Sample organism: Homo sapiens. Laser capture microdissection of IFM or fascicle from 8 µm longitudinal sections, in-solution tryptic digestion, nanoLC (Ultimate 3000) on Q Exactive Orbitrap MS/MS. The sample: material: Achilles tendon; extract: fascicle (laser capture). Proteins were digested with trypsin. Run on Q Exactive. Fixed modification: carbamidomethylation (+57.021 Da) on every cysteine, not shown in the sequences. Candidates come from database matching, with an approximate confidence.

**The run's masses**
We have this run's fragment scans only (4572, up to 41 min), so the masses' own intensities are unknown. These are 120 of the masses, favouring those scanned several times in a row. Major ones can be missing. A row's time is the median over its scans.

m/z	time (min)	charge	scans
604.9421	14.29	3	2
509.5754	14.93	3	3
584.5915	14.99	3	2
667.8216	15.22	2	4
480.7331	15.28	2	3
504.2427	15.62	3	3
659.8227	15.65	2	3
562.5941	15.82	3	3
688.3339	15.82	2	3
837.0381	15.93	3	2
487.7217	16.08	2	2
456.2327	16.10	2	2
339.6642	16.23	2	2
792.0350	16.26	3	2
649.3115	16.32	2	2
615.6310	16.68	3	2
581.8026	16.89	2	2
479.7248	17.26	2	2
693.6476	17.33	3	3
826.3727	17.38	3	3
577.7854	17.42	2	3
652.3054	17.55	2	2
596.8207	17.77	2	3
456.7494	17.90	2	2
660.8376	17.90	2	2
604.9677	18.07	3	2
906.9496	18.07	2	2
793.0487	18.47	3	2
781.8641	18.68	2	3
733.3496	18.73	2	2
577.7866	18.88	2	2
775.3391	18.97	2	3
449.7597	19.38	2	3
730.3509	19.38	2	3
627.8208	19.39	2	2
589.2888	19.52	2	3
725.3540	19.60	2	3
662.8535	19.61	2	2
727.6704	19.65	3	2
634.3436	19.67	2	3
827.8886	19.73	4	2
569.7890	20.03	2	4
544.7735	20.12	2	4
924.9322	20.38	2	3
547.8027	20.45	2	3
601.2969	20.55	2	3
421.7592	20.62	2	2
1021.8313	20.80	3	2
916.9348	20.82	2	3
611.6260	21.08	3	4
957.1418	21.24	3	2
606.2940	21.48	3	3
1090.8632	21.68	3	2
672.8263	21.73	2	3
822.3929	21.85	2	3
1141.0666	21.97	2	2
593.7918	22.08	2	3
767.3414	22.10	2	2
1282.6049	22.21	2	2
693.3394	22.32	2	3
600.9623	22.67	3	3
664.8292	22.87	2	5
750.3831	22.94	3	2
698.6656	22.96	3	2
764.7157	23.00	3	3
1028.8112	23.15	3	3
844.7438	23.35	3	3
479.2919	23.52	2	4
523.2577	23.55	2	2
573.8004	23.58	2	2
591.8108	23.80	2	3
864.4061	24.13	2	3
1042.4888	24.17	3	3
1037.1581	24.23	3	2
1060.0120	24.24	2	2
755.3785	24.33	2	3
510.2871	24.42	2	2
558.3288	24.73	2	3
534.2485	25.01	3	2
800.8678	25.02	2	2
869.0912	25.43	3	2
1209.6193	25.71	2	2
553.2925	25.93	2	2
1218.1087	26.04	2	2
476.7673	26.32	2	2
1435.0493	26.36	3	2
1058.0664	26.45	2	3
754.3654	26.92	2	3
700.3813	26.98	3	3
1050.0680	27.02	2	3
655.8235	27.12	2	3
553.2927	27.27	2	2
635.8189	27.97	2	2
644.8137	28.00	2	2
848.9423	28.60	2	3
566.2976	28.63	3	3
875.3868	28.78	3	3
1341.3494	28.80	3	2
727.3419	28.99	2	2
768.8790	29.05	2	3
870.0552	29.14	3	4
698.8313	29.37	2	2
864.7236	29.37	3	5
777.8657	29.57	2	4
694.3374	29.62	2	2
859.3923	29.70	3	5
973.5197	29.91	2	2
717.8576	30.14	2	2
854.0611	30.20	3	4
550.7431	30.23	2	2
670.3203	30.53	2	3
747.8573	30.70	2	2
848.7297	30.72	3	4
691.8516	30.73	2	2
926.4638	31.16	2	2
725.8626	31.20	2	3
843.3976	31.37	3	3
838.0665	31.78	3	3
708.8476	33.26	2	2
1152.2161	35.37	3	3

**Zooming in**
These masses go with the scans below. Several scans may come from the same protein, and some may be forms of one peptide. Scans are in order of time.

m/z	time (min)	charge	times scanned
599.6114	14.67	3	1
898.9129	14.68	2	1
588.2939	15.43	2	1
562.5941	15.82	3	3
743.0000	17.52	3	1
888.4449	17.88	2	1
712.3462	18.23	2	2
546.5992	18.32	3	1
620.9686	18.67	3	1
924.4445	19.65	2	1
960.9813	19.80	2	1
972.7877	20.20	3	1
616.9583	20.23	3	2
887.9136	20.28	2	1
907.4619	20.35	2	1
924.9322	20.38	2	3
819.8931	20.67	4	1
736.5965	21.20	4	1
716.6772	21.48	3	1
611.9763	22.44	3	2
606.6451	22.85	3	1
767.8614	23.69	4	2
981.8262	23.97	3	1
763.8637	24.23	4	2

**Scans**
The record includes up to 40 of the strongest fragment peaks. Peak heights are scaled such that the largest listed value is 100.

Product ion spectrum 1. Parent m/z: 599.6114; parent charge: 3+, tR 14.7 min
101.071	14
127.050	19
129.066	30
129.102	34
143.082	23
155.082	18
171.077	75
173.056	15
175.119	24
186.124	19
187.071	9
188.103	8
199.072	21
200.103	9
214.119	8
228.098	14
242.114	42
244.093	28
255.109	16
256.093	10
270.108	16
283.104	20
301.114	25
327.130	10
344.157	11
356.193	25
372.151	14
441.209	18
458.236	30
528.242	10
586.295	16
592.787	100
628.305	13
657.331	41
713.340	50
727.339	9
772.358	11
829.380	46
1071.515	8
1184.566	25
Annotated peaks: 592.787 y13++, 171.077 int. P(ox)G, 713.340 y16++, 829.380 y9, 242.114 int. GAP(ox), 657.331 y7, 458.236 y4, 129.066 int. AG, 244.093 b3, 356.193 int. P(ox)GGK, 1184.566 y13, 301.114 b4, 175.119 y1, 143.082 int. P(ox)G-CO, 283.104 b4-H2O, 186.124 int. GK, 155.082 int. PG, 441.209 y4-NH3, 586.295 y6, 173.056 b2, 228.098 int. P(ox)GG, 372.151 b5, 101.071 int. AG-CO, 628.305 y14++, 772.358 y8, 344.157 y3-NH3, 528.242 int. P(ox)GGKGD, 200.103 int. AGA, 187.071 int. DA, 1071.515 y12
Interpretation: GDAGAP(ox)GAP(ox)GGKGDAGAPGER (more likely than not, 75%)
Source protein: Collagen alpha-1(III) chain (COL3A1, P02461), if the peptide is right

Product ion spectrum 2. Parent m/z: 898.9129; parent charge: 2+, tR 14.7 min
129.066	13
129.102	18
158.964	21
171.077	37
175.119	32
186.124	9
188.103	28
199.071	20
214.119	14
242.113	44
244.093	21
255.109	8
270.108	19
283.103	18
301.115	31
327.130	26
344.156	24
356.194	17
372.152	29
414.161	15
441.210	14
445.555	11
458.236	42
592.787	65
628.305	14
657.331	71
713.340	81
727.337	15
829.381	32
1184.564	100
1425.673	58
Annotated peaks: 1184.564 y13, 713.340 y16++, 657.331 y7, 592.787 y13++, 1425.673 y16, 242.113 int. GAP(ox), 458.236 y4, 171.077 int. P(ox)G, 829.381 y9, 175.119 y1, 301.115 b4, 372.152 b5, 344.156 y3-NH3, 244.093 b3, 283.103 b4-H2O, 356.194 int. P(ox)GGK, 628.305 y14++, 441.210 y4-NH3, 129.066 int. AG, 186.124 int. GK
Interpretation: GDAGAP(ox)GAP(ox)GGKGDAGAPGER (about even, 40%)
Source protein: Collagen alpha-1(III) chain (COL3A1, P02461), if the peptide is right

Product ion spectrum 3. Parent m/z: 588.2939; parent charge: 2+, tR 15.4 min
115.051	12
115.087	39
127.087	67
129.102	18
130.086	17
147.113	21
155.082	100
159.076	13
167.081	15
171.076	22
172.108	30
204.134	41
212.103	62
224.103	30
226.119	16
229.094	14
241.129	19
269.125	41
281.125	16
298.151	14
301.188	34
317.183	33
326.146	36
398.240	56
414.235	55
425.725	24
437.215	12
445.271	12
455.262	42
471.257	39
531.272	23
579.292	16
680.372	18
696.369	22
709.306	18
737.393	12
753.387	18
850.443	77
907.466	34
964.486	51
Annotated peaks: 155.082 int. GP, 850.443 y9, 127.087 int. GP-CO, 212.103 b3, 398.240 y4, 964.486 y11, 455.262 y5, 204.134 y2, 269.125 b4, 326.146 b5, 301.188 y3, 907.466 y10, 425.725 y9++, 531.272 y12++, 171.076 int. GP(ox), 147.113 y1, 241.129 a4, 680.372 y7, 129.102 y1-H2O, 130.086 y1-NH3, 579.292 p-H2O++, 226.119 int. PQ, 298.151 a5, 737.393 y8, 115.051 b2
Interpretation: GGPGGP(ox)GPQGPPGK (less likely, 35%) or GGPGGPGPQGPP(ox)GK (less likely, 35%)
Source protein: Collagen alpha-1(III) chain (COL3A1, P02461), if the peptide is right

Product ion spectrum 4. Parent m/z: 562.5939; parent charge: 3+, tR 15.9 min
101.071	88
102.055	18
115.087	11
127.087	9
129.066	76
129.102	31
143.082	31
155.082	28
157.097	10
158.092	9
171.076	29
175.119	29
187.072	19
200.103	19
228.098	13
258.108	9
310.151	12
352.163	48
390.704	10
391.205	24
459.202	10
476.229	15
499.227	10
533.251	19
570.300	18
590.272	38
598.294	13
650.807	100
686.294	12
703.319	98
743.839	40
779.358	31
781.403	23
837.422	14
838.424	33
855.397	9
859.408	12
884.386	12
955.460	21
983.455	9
Annotated peaks: 650.807 y13++, 703.319 y7, 101.071 a2, 129.066 b2, 352.163 y7++, 743.839 y15++, 590.272 y6, 779.358 y16++, 143.082 int. AA, 129.102 int. GV-CO, 175.119 y1, 171.076 int. P(ox)G, 955.460 a11, 533.251 y5, 200.103 b3, 187.072 int. GE, 102.055 immonium E, 476.229 y4, 228.098 int. P(ox)GG, 598.294 int. P(ox)GRDGV, 884.386 b10, 859.408 y9, 686.294 y7-NH3, 115.087 int. AA-CO, 459.202 y4-NH3, 499.227 int. P(ox)GRDG, 157.097 int. GV, 983.455 b11, 258.108 int. AGE, 158.092 y1-NH3
Interpretation: GAAGEP(ox)GRDGVP(ox)GGP(ox)GMR (more likely than not, 70%)
Source protein: Collagen alpha-1(III) chain (COL3A1, P02461), if the peptide is right

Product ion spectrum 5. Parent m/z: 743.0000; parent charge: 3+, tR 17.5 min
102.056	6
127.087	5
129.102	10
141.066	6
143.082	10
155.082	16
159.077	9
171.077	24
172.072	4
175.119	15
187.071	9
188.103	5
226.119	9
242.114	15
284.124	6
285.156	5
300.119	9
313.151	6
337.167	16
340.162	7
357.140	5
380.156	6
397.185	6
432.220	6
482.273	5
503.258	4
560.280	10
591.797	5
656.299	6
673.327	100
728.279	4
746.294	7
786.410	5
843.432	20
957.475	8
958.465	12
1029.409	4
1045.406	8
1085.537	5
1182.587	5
Annotated peaks: 673.327 y7, 171.077 int. P(ox)G, 843.432 y9, 337.167 y7++, 155.082 int. PG, 175.119 y1, 242.114 int. P(ox)GA, 560.280 y6, 143.082 int. AA, 187.071 b2, 226.119 int. PGA, 300.119 int. P(ox)GE, 159.077 a2, 957.475 y10, 1045.406 b11, 340.162 int. PGAN, 746.294 b8, 397.185 int. PGANG, 432.220 y4, 102.056 immonium E, 284.124 int. GEP, 313.151 int. P(ox)GAA, 656.299 y7-NH3, 1182.587 y13, 1085.537 y12, 591.797 y13++, 127.087 int. PG-CO, 285.156 int. NGL, 786.410 y8, 172.072 int. NG, 728.279 b8-H2O, 503.258 y5
Interpretation: GEDGKDGSP(ox)GEPGANGLP(ox)GAAGER (more likely than not, 70%)
Source protein: Collagen alpha-1(III) chain (COL3A1, P02461), if the peptide is right

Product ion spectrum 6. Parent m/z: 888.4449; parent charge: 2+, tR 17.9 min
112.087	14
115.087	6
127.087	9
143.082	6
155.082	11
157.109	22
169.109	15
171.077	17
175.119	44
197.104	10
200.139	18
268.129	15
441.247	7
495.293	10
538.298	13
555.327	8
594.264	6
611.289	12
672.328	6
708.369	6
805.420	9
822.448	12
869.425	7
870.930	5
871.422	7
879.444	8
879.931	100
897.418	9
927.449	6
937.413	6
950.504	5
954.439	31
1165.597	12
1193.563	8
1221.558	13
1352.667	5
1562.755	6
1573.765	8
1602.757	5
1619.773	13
Annotated peaks: 879.931 p-NH3++, 175.119 y1, 954.439 b11, 157.109 y1-H2O, 171.077 int. P(ox)G, 268.129 int. GPP(ox), 112.087 immonium R-NH3, 1221.558 b14, 1619.773 y18, 538.298 y5-NH3, 611.289 b6, 822.448 y8, 1165.597 y13, 155.082 int. GP, 197.104 b2-NH3, 127.087 int. GP-CO, 805.420 y8-NH3, 897.418 b10, 1193.563 a14, 879.444 p-H2O++, 555.327 y5, 869.425 a10, 441.247 y4-NH3, 594.264 b6-NH3, 1562.755 y17, 937.413 b11-NH3, 708.369 y7-NH3, 143.082 int. P(ox)G-CO, 950.504 y10, 1602.757 y18-NH3
Interpretation: RGPNGEAGSAGPP(ox)GPP(ox)GLR (about even, 40%)
Source protein: Collagen alpha-2(I) chain (COL1A2, P08123), if the peptide is right

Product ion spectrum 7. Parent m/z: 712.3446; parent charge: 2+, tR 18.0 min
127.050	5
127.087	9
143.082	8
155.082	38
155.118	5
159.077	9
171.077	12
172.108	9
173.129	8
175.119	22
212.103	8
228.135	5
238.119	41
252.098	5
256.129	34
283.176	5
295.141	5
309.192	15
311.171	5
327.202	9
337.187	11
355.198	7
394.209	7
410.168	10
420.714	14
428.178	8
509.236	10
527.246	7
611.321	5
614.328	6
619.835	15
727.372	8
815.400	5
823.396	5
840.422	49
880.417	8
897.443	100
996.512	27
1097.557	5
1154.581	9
Annotated peaks: 897.443 y9, 840.422 y8, 238.119 int. PGT-H2O, 155.082 int. PG, 256.129 int. PGT, 996.512 y10, 175.119 y1, 420.714 y8++, 171.077 int. GP(ox), 410.168 b5-H2O, 509.236 b6-H2O, 1154.581 y12, 127.087 int. PG-CO, 159.077 int. GT, 727.372 y7, 428.178 b5, 880.417 y9-NH3, 143.082 int. GP(ox)-CO, 527.246 b6, 355.198 int. PGTV, 614.328 y6, 252.098 b3-H2O, 823.396 y8-NH3, 1097.557 y11, 311.171 int. GPVG
Interpretation: GDPGTVGP(ox)P(ox)GPVGER (highly likely, 90%)
Source protein: Collagen alpha-2(V) chain (COL5A2, P05997)

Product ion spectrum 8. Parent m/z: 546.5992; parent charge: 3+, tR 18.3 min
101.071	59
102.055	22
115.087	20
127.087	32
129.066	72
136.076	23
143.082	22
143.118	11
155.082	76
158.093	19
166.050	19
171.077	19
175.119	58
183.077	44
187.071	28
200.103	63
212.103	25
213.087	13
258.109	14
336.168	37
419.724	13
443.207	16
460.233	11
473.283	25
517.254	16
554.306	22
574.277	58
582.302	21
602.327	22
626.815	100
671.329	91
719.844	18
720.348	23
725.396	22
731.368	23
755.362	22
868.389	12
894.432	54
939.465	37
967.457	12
Annotated peaks: 626.815 y13++, 671.329 y7, 155.082 int. PG, 129.066 b2, 200.103 b3, 101.071 a2, 574.277 y6, 175.119 y1, 336.168 y7++, 939.465 a11, 127.087 int. PG-CO, 187.071 int. GE, 212.103 int. PGG, 720.348 y15++ M+1, 102.055 immonium E, 755.362 y16++, 143.082 int. AA, 582.302 int. PGRDGV, 115.087 int. AA-CO, 158.093 y1-NH3, 719.844 y15++, 517.254 y5, 443.207 y4-NH3, 258.109 int. AGE, 868.389 b10, 967.457 b11, 460.233 y4
Interpretation: GAAGEPGRDGVPGGPGMR (almost certain, 99%)
Source protein: Collagen alpha-1(III) chain (COL3A1, P02461)

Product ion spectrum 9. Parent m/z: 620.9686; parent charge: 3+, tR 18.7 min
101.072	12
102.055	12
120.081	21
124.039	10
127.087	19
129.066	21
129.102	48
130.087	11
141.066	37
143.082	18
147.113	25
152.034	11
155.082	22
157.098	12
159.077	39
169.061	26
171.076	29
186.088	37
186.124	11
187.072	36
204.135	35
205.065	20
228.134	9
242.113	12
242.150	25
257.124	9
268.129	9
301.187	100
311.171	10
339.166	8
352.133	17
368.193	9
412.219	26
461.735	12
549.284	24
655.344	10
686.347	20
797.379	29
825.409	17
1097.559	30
Annotated peaks: 301.187 y3, 129.102 y1-H2O, 159.077 int. GE-CO, 186.088 b2, 187.072 int. GE, 204.135 y2, 1097.559 y12, 171.076 int. P(ox)G, 169.061 b2-NH3, 412.219 y4-H2O, 147.113 y1, 242.150 int. P(ox)K, 549.284 y12++, 155.082 int. PG, 129.066 int. AG, 120.081 immonium F, 205.065 int. M(ox)G, 686.347 y8, 127.087 int. PG-CO, 143.082 int. AA, 352.133 int. M(ox)GF, 157.098 int. GV, 101.072 immonium Q, 102.055 immonium E, 130.087 y1-NH3, 186.124 y2-H2O, 257.124 b3, 228.134 int. AGV
Interpretation: GQAGVM(ox)GFP(ox)GP(ox)KGAAGEPGK (about even, 40%)
Source protein: Collagen alpha-1(I) chain (COL1A1, P02452), if the peptide is right

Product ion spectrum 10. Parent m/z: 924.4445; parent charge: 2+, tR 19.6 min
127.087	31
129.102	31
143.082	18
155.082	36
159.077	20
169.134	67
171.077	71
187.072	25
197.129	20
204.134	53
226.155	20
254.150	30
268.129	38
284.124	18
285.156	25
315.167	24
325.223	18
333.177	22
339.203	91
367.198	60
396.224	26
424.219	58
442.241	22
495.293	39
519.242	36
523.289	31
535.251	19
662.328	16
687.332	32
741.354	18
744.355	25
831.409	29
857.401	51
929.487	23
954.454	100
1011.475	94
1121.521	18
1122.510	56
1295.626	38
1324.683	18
Annotated peaks: 954.454 y10, 1011.475 y11, 171.077 int. P(ox)G, 169.134 int. PV-CO, 367.198 int. P(ox)GPV, 424.219 int. P(ox)GPVG, 1122.510 y12-NH3, 204.134 y2, 857.401 y9, 1295.626 y14, 268.129 int. P(ox)GP, 519.242 y5, 155.082 int. GP, 687.332 y7, 127.087 int. GP-CO, 523.289 int. P(ox)GPVGV, 129.102 y1-H2O, 254.150 int. GPV, 831.409 y18++, 744.355 y8, 285.156 int. GVQ, 187.072 b2, 315.167 y3-H2O, 333.177 y3, 159.077 a2, 197.129 int. PV, 535.251 b6-H2O, 1121.521 y12-H2O, 143.082 int. P(ox)G-CO
Interpretation: GEP(ox)GPVGVQGPP(ox)GPAGEEGK (about even, 55%) or GEPGP(ox)VGVQGPP(ox)GPAGEEGK (less likely, 15%)
Source protein: Collagen alpha-1(I) chain (COL1A1, P02452), if the peptide is right

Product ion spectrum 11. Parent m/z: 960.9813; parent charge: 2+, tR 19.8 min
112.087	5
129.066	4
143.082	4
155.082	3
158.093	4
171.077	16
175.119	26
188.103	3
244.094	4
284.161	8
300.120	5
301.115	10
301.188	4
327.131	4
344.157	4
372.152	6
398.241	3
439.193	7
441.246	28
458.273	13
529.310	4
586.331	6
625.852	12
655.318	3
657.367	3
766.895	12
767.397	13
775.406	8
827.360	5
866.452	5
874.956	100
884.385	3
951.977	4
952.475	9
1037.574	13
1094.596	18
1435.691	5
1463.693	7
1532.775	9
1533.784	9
Annotated peaks: 874.956 y19++, 441.246 y4-NH3, 175.119 y1, 1094.596 y12, 171.077 int. P(ox)G, 458.273 y4, 1037.574 y11, 767.397 y16-NH3++ M+1, 766.895 y16-NH3++, 625.852 y13++, 301.115 b4, 1533.784 y16-NH3 M+1, 952.475 p-NH3++, 1532.775 y16-NH3, 775.406 y16++, 284.161 int. P(ox)GL, 1463.693 b17, 586.331 y6, 372.152 b5, 1435.691 a17, 827.360 b9, 112.087 immonium R-NH3, 300.120 int. P(ox)GE, 143.082 int. P(ox)G-CO, 951.977 p-H2O++, 244.094 b3, 158.093 y1-NH3, 344.157 a5, 129.066 int. AG, 529.310 y5, 884.385 b10, 155.082 int. GP, 657.367 y7
Interpretation: GDAGAP(ox)GERGPP(ox)GLAGAP(ox)GLR (more likely than not, 70%)
Source protein: Collagen alpha-1(III) chain (COL3A1, P02461), if the peptide is right

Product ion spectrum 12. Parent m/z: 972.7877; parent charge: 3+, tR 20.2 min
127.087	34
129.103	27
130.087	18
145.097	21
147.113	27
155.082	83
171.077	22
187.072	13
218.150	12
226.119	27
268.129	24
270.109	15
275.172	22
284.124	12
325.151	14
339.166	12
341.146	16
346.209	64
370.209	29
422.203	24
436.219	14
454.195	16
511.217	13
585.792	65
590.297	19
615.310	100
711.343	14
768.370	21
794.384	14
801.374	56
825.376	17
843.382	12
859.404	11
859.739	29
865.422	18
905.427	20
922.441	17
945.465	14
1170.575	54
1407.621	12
Annotated peaks: nothing assigned
Interpretation: unknown

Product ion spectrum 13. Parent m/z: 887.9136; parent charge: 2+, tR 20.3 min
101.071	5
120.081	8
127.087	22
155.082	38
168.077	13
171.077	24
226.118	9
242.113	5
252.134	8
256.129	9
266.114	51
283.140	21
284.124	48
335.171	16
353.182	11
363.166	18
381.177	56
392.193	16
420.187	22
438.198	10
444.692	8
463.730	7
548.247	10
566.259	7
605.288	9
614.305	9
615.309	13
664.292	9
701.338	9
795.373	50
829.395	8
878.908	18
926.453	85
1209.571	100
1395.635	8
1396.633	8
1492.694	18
Annotated peaks: 1209.571 y13, 926.453 y10, 381.177 int. PPGE, 266.114 b3-NH3, 795.373 y17++, 284.124 int. PGE, 155.082 int. GP, 420.187 b5-NH3, 127.087 int. GP-CO, 283.140 b3, 878.908 p-H2O++, 1492.694 y16, 363.166 b4-NH3, 168.077 b2-H2O, 438.198 int. PGEPG, 548.247 b6-H2O, 605.288 y13++, 226.118 int. PGA, 614.305 y6, 701.338 y7, 1396.633 y15 M+1, 252.134 int. GPP, 829.395 y9, 1395.635 y15, 463.730 y10++, 566.259 b6, 101.071 a1, 242.113 int. SGP
Interpretation: QGPPGEPGEPGASGPMGPR (highly likely, 90%)
Source protein: Collagen alpha-1(I) chain (COL1A1, P02452)

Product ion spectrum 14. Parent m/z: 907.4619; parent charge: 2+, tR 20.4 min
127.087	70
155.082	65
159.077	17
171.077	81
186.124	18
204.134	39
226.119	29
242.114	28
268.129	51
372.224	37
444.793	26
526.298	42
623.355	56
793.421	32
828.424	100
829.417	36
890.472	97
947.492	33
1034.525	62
Annotated peaks: 828.424 y19++, 890.472 y10, 171.077 int. P(ox)G, 127.087 int. GP-CO, 155.082 int. GP, 1034.525 y12, 623.355 y7, 268.129 int. GPP(ox), 526.298 y6, 204.134 y2, 372.224 y4, 947.492 y11, 793.421 y9, 226.119 int. GPA, 242.114 int. GPS, 186.124 y2-H2O, 159.077 b2
Interpretation: TGPP(ox)GPSGISGPP(ox)GPPGPAGK (less likely, 35%)
Source protein: Collagen alpha-2(I) chain (COL1A2, P08123), if the peptide is right

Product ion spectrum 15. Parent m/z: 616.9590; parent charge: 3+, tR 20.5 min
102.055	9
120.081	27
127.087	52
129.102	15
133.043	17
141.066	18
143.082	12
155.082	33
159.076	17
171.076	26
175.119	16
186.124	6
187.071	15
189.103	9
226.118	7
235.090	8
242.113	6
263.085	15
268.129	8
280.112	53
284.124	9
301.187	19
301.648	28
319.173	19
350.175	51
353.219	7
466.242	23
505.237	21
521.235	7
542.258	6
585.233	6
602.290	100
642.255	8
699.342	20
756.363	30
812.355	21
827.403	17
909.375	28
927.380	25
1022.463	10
Annotated peaks: 602.290 y6, 127.087 int. GP-CO, 350.175 y7++, 155.082 int. GP, 756.363 y8, 909.375 b10, 301.648 y6++, 171.076 b2, 505.237 y5, 699.342 y7, 319.173 y3, 159.076 int. GE-CO, 827.403 y9, 175.119 y1, 187.071 int. GE, 143.082 a2, 1022.463 b11, 284.124 b3, 102.055 immonium E, 268.129 int. P(ox)GP, 642.255 b7, 521.235 b6-CH4SO, 226.118 int. AGP, 585.233 b6
Interpretation: GP(ox)P(ox)GPM(ox)GPP(ox)GLAGPPGESGR (less likely, 25%) or GPP(ox)GP(ox)M(ox)GPP(ox)GLAGPPGESGR (less likely, 25%) or GP(ox)P(ox)GP(ox)MGPP(ox)GLAGPPGESGR (less likely, 15%)
Source protein: Collagen alpha-1(I) chain (COL1A1, P02452), if the peptide is right

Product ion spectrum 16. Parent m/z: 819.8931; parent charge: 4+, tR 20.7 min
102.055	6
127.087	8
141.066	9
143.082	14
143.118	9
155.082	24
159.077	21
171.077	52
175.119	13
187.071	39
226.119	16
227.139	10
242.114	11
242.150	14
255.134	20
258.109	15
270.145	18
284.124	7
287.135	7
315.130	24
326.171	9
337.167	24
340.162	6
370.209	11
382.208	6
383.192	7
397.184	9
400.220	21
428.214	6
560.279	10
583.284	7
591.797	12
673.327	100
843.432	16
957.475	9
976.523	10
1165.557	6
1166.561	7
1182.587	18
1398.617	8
Annotated peaks: 673.327 y7, 171.077 int. P(ox)G, 187.071 b2, 337.167 y7++, 155.082 int. PG, 315.130 b4, 159.077 a2, 400.220 a5, 1182.587 y13, 270.145 int. P(ox)GV, 226.119 int. PGA, 843.432 y9, 258.109 b3, 143.082 int. AA, 242.150 int. AGI, 175.119 y1, 591.797 y13++, 242.114 int. P(ox)GA, 370.209 int. P(ox)GAK, 227.139 int. IP(ox), 560.279 y6, 397.184 int. PGANG, 957.475 y10, 127.087 int. PG-CO, 284.124 int. PGE, 1166.561 y13-NH3 M+1, 583.284 y13-NH3++, 287.135 y2-NH3, 383.192 int. P(ox)GVP(ox), 428.214 b5, 1165.557 y13-NH3, 102.055 immonium E, 340.162 int. PGAN
Interpretation: GEAGIP(ox)GVP(ox)GAKGEDGKDGSPGEPGANGLP(ox)GAAGER (less likely, 10%) or GEAGIP(ox)GVPGAKGEDGKDGSP(ox)GEPGANGLP(ox)GAAGER (less likely, 10%) or GEAGIPGVP(ox)GAKGEDGKDGSP(ox)GEPGANGLP(ox)GAAGER (less likely, 10%)
Source protein: Collagen alpha-1(III) chain (COL3A1, P02461), if the peptide is right

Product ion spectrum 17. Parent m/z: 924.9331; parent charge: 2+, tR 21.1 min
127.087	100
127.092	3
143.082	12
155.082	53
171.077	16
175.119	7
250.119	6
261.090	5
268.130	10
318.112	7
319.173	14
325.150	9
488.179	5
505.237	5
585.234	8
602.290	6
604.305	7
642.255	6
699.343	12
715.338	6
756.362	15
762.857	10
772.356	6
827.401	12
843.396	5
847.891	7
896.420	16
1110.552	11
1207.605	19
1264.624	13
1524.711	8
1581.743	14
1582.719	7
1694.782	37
Annotated peaks: 127.087 a2, 155.082 b2, 1694.782 y18, 1207.605 y13, 896.420 y19++, 171.077 int. P(ox)G, 756.362 y8, 319.173 y3, 1581.743 y17, 1264.624 y14, 827.401 y9, 699.343 y7, 143.082 int. P(ox)G-CO, 1110.552 y12, 268.130 b3, 762.857 y16++, 325.150 b4, 1524.711 y16, 585.234 b6, 318.112 int. GP(ox)M(ox), 175.119 y1, 847.891 y18++, 604.305 y13++, 250.119 b3-H2O, 602.290 y6, 642.255 b7, 505.237 y5, 261.090 int. P(ox)M(ox), 488.179 int. P(ox)GP(ox)M(ox)G
Interpretation: GPP(ox)GP(ox)M(ox)GPP(ox)GLAGPPGESGR (less likely, 35%) or GPP(ox)GP(ox)M(ox)GPP(ox)GIAGPPGESGR (less likely, 35%)
Source protein: Collagen alpha-1(I) chain (COL1A1, P02452), if the peptide is right

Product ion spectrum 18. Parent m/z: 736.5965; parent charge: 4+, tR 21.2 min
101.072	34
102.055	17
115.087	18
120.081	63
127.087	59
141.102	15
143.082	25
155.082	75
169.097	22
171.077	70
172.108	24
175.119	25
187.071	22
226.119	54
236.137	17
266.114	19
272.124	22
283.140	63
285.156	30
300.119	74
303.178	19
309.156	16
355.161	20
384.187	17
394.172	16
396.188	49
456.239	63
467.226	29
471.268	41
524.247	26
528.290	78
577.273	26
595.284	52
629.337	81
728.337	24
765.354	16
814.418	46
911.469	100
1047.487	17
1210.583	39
Annotated peaks: 911.469 y10, 629.337 y7, 528.290 y6, 155.082 b2, 300.119 int. GEP(ox), 171.077 int. P(ox)G, 120.081 immonium F, 283.140 int. GPQ, 456.239 y10++, 127.087 a2, 226.119 int. PQ, 595.284 b8, 396.188 b5, 814.418 y9, 471.268 y5, 1210.583 y13, 101.072 immonium Q, 467.226 b6, 577.273 b8-H2O, 524.247 b7, 175.119 y1, 143.082 int. AA, 187.071 int. GE, 169.097 int. PA, 355.161 int. PAGE, 303.178 y3, 115.087 int. AA-CO, 236.137 y5++, 102.055 immonium E, 1047.487 b13, 384.187 int. PGQT, 765.354 b10, 141.102 int. PA-CO
Interpretation: GPP(ox)GAAGAP(ox)GPQGFQGPAGEP(ox)GEPGQTGPAGAR (less likely, 35%)
Source protein: Collagen alpha-2(I) chain (COL1A2, P08123), if the peptide is right

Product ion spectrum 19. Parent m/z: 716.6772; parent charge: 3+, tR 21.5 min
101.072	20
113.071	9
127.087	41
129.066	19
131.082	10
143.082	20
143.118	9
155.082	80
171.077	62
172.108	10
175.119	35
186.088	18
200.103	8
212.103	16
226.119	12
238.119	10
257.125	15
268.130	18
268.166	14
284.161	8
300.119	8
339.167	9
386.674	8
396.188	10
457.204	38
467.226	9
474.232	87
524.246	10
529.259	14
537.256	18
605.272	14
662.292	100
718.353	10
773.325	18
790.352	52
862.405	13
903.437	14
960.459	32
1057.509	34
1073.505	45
Annotated peaks: 662.292 y6, 474.232 y4, 155.082 int. GP, 171.077 int. P(ox)G, 790.352 y7, 1073.505 y10, 127.087 int. GP-CO, 457.204 y4-NH3, 175.119 y1, 1057.509 b14-H2O, 960.459 y9, 143.082 int. AA, 101.072 a2, 129.066 b2, 268.130 int. GPP(ox), 773.325 y7-NH3, 537.256 y10++, 186.088 int. QG, 257.125 b4, 605.272 y5, 903.437 y8, 226.119 int. AGP, 172.108 a3, 718.353 b9, 524.246 b7, 339.167 int. AGPP(ox), 467.226 b6, 200.103 b3, 284.161 int. P(ox)GL, 300.119 int. P(ox)GE, 386.674 y7-H2O++
Interpretation: GAAGPP(ox)GPPGAAGTP(ox)GLQGMP(ox)GER (less likely, 35%) or GAAGPP(ox)GPP(ox)GAAGTPGLQGMP(ox)GER (less likely, 30%)
Source protein: Collagen alpha-1(III) chain (COL3A1, P02461), if the peptide is right

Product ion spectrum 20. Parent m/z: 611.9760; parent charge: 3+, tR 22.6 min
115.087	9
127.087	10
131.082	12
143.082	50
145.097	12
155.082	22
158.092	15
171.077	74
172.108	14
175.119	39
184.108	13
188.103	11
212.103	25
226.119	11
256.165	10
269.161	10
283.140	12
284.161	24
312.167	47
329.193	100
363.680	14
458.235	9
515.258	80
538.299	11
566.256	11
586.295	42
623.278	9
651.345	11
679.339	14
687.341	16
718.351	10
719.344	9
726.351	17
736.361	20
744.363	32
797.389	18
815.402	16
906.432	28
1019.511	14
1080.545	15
Annotated peaks: 329.193 y3, 515.258 y5, 171.077 int. P(ox)G, 143.082 int. P(ox)G-CO, 312.167 y3-NH3, 586.295 y6, 175.119 y1, 744.363 y8, 906.432 b10, 284.161 int. GLP(ox), 155.082 b2, 736.361 b8, 797.389 y9-H2O, 726.351 y8-H2O, 815.402 y9, 687.341 y7, 1080.545 y12-H2O, 158.092 y1-NH3, 363.680 y8-H2O++, 1019.511 b11, 566.256 b6, 127.087 a2, 718.351 b8-H2O, 458.235 y4, 623.278 b7
Interpretation: GPP(ox)GP(ox)QGLP(ox)GLAGTAGEPGR (about even, 40%) or GP(ox)P(ox)GPQGLP(ox)GLAGTAGEPGR (less likely, 30%)
Source protein: Collagen alpha-1(III) chain (COL3A1, P02461), if the peptide is right

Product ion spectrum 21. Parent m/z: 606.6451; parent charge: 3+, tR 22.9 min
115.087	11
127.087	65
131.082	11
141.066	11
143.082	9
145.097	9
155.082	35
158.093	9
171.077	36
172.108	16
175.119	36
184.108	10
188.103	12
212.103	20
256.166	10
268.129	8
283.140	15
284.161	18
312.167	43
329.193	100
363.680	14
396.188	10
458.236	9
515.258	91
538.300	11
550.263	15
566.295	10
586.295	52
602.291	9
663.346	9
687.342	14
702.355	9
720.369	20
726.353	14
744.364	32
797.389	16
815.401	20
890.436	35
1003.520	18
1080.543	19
Annotated peaks: 329.193 y3, 515.258 y5, 127.087 a2, 586.295 y6, 312.167 y3-NH3, 171.077 int. P(ox)G, 175.119 y1, 890.436 b10, 155.082 b2, 744.364 y8, 720.369 b8, 815.401 y9, 1080.543 y12-H2O, 284.161 int. GLP(ox), 1003.520 b11, 797.389 y9-H2O, 550.263 b6, 283.140 int. GPQ, 687.342 y7, 726.353 y8-H2O, 363.680 y8-H2O++, 396.188 int. P(ox)GPQ, 566.295 int. P(ox)GPQGL, 143.082 int. P(ox)G-CO, 702.355 b8-H2O, 458.236 y4, 158.093 y1-NH3, 268.129 b3
Interpretation: GPP(ox)GPQGLP(ox)GLAGTAGEPGR (more likely than not, 70%)
Source protein: Collagen alpha-1(III) chain (COL3A1, P02461), if the peptide is right

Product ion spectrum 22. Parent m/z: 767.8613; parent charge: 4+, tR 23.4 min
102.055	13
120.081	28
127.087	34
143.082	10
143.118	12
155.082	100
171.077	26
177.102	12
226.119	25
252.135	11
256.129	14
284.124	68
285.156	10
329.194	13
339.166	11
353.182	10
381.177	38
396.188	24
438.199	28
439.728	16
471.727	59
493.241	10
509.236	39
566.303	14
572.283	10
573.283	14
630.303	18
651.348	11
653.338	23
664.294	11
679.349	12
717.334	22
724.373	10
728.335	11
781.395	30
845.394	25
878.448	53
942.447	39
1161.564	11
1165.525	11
Annotated peaks: 284.124 int. PGE, 471.727 y10++, 878.448 y10-CH4SO, 942.447 y10, 509.236 int. P(ox)GPP(ox)GA, 381.177 int. P(ox)GPP(ox), 781.395 y9-CH4SO, 120.081 immonium F, 438.199 int. P(ox)GPP(ox)G, 226.119 int. GAP, 845.394 y9, 396.188 int. P(ox)GAPG, 653.338 y7-CH4SO, 717.334 y7, 630.303 y6, 439.728 y10-CH4SO++, 566.303 y6-CH4SO, 573.283 y5, 102.055 immonium E, 329.194 y3, 143.118 a2, 252.135 int. PGP, 339.166 int. PP(ox)GA, 493.241 int. PP(ox)GAPG, 724.373 y8-CH4SO
Interpretation: GLP(ox)GPP(ox)GAPGPQGFQGPPGEP(ox)GEPGASGPM(ox)GPR (less likely, 5%) or GLP(ox)GPP(ox)GAPGPQGFQGPP(ox)GEPGEPGASGPM(ox)GPR (less likely, 5%) or GLP(ox)GPP(ox)GAP(ox)GPQGFQGPPGEPGEPGASGPM(ox)GPR (less likely, 5%) or GLP(ox)GPP(ox)GAP(ox)GPQGFQGPPGEPGEPGASGP(ox)MGPR (less likely, 5%)
Source protein: Collagen alpha-1(I) chain (COL1A1, P02452), if the peptide is right

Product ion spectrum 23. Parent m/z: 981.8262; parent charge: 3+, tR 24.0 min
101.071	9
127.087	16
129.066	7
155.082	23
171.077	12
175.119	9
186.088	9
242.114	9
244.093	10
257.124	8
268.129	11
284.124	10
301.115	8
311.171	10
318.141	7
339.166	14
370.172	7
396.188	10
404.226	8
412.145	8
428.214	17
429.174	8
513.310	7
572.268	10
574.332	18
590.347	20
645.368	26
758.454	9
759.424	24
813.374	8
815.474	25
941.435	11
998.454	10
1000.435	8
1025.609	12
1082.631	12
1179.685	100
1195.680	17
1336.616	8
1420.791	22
Annotated peaks: 1179.685 y13, 645.368 y7, 815.474 y9, 759.424 y17++, 155.082 int. GP, 1420.791 y16, 590.347 y13++, 574.332 y6, 428.214 int. P(ox)GEK, 127.087 int. GP-CO, 339.166 int. PP(ox)GA, 1082.631 y12, 1025.609 y11, 171.077 int. P(ox)G, 268.129 int. GPP(ox), 244.093 b3, 396.188 int. QGPP(ox), 572.268 int. P(ox)GEKGS, 101.071 immonium Q, 175.119 y1, 186.088 int. GQ, 758.454 y8, 242.114 int. QP(ox), 257.124 int. AGQ, 429.174 b5, 412.145 b5-NH3, 1000.435 b11, 404.226 y4, 301.115 b4, 129.066 int. AG, 370.172 int. AGQP(ox), 513.310 y11++
Interpretation: GDAGQP(ox)GEKGSP(ox)GAQGPP(ox)GAPGPLGIAGITGAR (less likely, 30%)
Source protein: Collagen alpha-1(III) chain (COL3A1, P02461), if the peptide is right

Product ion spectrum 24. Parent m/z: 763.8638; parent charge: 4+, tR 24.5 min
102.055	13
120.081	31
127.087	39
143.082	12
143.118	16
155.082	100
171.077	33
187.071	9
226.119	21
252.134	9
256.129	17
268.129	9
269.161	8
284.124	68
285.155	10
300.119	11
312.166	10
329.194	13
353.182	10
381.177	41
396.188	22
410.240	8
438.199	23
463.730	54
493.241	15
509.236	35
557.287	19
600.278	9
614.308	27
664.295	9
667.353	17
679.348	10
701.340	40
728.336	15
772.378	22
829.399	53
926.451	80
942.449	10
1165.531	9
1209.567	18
Annotated peaks: 155.082 int. GP, 926.451 y10, 284.124 int. GEP, 463.730 y10++, 829.399 y9, 381.177 int. P(ox)GPP(ox), 701.340 y7, 127.087 int. GP-CO, 509.236 int. P(ox)GPP(ox)GA, 171.077 int. P(ox)G, 120.081 immonium F, 614.308 y6, 438.199 int. P(ox)GPP(ox)G, 772.378 y8, 396.188 int. QGPP(ox), 226.119 int. PQ, 557.287 y5, 1209.567 y13, 143.118 a2, 493.241 int. PP(ox)GAPG, 102.055 immonium E, 329.194 y3, 143.082 int. P(ox)G-CO, 300.119 int. P(ox)GE, 679.348 b8, 312.166 y3-NH3, 252.134 int. PGP, 268.129 int. P(ox)GP, 187.071 int. GE
Interpretation: GLP(ox)GPP(ox)GAPGPQGFQGPP(ox)GEPGEPGASGPMGPR (less likely, 15%) or GLP(ox)GPP(ox)GAP(ox)GPQGFQGPPGEPGEPGASGPMGPR (less likely, 15%)
Source protein: Collagen alpha-1(I) chain (COL1A1, P02452), if the peptide is right

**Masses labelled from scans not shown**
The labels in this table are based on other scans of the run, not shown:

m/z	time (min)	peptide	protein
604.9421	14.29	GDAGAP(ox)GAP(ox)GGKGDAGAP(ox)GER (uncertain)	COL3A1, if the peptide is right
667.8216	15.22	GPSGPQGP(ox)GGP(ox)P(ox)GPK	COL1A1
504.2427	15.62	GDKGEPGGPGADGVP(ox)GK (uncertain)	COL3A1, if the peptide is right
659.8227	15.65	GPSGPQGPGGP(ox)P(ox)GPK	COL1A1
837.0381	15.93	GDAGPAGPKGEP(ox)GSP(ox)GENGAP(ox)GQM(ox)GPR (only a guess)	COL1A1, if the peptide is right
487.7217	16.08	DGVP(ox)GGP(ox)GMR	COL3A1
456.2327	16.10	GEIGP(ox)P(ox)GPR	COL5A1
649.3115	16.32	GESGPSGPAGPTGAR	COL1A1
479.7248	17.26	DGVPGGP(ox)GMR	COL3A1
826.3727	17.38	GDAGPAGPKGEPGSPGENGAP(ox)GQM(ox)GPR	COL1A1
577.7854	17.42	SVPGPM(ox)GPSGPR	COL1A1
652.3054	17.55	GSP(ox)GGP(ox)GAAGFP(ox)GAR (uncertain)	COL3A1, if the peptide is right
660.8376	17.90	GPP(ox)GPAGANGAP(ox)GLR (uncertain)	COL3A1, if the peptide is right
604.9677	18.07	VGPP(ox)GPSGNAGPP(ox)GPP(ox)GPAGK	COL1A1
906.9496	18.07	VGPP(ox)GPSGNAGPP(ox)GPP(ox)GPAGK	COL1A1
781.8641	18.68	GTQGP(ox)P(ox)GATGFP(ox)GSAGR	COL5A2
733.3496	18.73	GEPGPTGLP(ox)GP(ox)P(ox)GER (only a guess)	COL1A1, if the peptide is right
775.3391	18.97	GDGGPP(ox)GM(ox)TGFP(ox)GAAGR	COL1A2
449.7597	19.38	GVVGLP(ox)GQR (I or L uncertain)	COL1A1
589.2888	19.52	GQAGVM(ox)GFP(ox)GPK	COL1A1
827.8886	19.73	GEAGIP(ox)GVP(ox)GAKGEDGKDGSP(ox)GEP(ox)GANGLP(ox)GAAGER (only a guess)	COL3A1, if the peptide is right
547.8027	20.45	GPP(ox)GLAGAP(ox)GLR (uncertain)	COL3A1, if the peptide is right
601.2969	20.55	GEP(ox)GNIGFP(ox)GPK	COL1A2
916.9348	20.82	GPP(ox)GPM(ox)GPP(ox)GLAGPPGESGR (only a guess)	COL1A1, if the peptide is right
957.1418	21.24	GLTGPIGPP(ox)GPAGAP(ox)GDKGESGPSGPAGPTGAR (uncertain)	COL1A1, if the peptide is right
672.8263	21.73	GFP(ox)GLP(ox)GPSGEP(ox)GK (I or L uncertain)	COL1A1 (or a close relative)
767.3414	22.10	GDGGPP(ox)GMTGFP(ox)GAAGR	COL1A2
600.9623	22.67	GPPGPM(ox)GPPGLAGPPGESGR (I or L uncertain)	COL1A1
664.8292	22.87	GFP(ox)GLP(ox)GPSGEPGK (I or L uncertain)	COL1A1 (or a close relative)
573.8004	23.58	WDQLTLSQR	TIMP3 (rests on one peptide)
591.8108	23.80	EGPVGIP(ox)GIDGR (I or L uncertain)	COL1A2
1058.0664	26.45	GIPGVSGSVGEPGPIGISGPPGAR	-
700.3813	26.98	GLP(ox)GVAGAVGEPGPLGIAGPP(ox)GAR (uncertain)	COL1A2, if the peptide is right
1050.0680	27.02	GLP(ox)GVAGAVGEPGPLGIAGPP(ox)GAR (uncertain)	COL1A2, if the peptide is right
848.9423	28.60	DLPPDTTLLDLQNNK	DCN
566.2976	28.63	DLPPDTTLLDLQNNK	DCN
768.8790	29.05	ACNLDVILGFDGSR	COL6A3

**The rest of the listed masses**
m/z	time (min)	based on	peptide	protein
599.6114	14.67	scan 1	GDAGAP(ox)GAP(ox)GGKGDAGAPGER (uncertain)	COL3A1, if the peptide is right
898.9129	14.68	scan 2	GDAGAP(ox)GAP(ox)GGKGDAGAPGER (only a guess)	COL3A1, if the peptide is right
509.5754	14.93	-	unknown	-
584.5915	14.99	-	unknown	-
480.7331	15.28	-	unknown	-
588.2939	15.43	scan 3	GGPGGP(ox)GPQGPPGK (only a guess)	COL3A1, if the peptide is right
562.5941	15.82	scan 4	GAAGEP(ox)GRDGVP(ox)GGP(ox)GMR (uncertain)	COL3A1, if the peptide is right
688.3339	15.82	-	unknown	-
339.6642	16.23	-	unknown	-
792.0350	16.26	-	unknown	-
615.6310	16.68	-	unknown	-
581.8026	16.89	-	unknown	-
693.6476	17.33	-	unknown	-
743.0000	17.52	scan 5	GEDGKDGSP(ox)GEPGANGLP(ox)GAAGER (uncertain)	COL3A1, if the peptide is right
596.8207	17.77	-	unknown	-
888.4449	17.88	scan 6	RGPNGEAGSAGPP(ox)GPP(ox)GLR (only a guess)	COL1A2, if the peptide is right
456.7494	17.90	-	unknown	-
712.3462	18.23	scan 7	GDPGTVGP(ox)P(ox)GPVGER	COL5A2
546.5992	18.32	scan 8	GAAGEPGRDGVPGGPGMR	COL3A1
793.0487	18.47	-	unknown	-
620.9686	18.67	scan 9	GQAGVM(ox)GFP(ox)GP(ox)KGAAGEPGK (only a guess)	COL1A1, if the peptide is right
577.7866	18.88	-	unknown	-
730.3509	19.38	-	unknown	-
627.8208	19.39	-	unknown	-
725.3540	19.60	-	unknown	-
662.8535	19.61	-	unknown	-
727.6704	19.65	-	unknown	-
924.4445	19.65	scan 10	GEP(ox)GPVGVQGPP(ox)GPAGEEGK (uncertain)	COL1A1, if the peptide is right
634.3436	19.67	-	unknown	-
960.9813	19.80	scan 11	GDAGAP(ox)GERGPP(ox)GLAGAP(ox)GLR (uncertain)	COL3A1, if the peptide is right
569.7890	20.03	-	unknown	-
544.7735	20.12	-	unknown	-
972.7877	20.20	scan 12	unknown	-
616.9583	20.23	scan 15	GP(ox)P(ox)GPM(ox)GPP(ox)GLAGPPGESGR (only a guess)	COL1A1, if the peptide is right
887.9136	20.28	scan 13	QGPPGEPGEPGASGPMGPR	COL1A1
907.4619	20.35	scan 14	TGPP(ox)GPSGISGPP(ox)GPPGPAGK (only a guess)	COL1A2, if the peptide is right
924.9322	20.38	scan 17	GPP(ox)GP(ox)M(ox)GPP(ox)GLAGPPGESGR (only a guess)	COL1A1, if the peptide is right
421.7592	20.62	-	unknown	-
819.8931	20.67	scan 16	GEAGIP(ox)GVP(ox)GAKGEDGKDGSPGEPGANGLP(ox)GAAGER (only a guess)	COL3A1, if the peptide is right
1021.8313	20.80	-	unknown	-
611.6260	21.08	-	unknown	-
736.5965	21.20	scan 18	GPP(ox)GAAGAP(ox)GPQGFQGPAGEP(ox)GEPGQTGPAGAR (only a guess)	COL1A2, if the peptide is right
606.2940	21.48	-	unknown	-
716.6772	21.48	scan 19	GAAGPP(ox)GPPGAAGTP(ox)GLQGMP(ox)GER (only a guess)	COL3A1, if the peptide is right
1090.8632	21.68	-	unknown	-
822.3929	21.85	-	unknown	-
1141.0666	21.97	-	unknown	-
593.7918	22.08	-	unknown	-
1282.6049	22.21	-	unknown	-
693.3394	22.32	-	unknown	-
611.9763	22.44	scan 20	GPP(ox)GP(ox)QGLP(ox)GLAGTAGEPGR (only a guess)	COL3A1, if the peptide is right
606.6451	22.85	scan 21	GPP(ox)GPQGLP(ox)GLAGTAGEPGR (uncertain)	COL3A1, if the peptide is right
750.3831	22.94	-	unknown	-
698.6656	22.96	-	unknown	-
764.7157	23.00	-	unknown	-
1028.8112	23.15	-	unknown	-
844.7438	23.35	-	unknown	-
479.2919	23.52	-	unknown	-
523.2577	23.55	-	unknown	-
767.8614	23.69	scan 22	GLP(ox)GPP(ox)GAPGPQGFQGPPGEP(ox)GEPGASGPM(ox)GPR (only a guess)	COL1A1, if the peptide is right
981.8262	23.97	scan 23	GDAGQP(ox)GEKGSP(ox)GAQGPP(ox)GAPGPLGIAGITGAR (only a guess)	COL3A1, if the peptide is right
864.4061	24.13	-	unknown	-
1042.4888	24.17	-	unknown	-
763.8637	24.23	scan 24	GLP(ox)GPP(ox)GAPGPQGFQGPP(ox)GEPGEPGASGPMGPR (only a guess)	COL1A1, if the peptide is right
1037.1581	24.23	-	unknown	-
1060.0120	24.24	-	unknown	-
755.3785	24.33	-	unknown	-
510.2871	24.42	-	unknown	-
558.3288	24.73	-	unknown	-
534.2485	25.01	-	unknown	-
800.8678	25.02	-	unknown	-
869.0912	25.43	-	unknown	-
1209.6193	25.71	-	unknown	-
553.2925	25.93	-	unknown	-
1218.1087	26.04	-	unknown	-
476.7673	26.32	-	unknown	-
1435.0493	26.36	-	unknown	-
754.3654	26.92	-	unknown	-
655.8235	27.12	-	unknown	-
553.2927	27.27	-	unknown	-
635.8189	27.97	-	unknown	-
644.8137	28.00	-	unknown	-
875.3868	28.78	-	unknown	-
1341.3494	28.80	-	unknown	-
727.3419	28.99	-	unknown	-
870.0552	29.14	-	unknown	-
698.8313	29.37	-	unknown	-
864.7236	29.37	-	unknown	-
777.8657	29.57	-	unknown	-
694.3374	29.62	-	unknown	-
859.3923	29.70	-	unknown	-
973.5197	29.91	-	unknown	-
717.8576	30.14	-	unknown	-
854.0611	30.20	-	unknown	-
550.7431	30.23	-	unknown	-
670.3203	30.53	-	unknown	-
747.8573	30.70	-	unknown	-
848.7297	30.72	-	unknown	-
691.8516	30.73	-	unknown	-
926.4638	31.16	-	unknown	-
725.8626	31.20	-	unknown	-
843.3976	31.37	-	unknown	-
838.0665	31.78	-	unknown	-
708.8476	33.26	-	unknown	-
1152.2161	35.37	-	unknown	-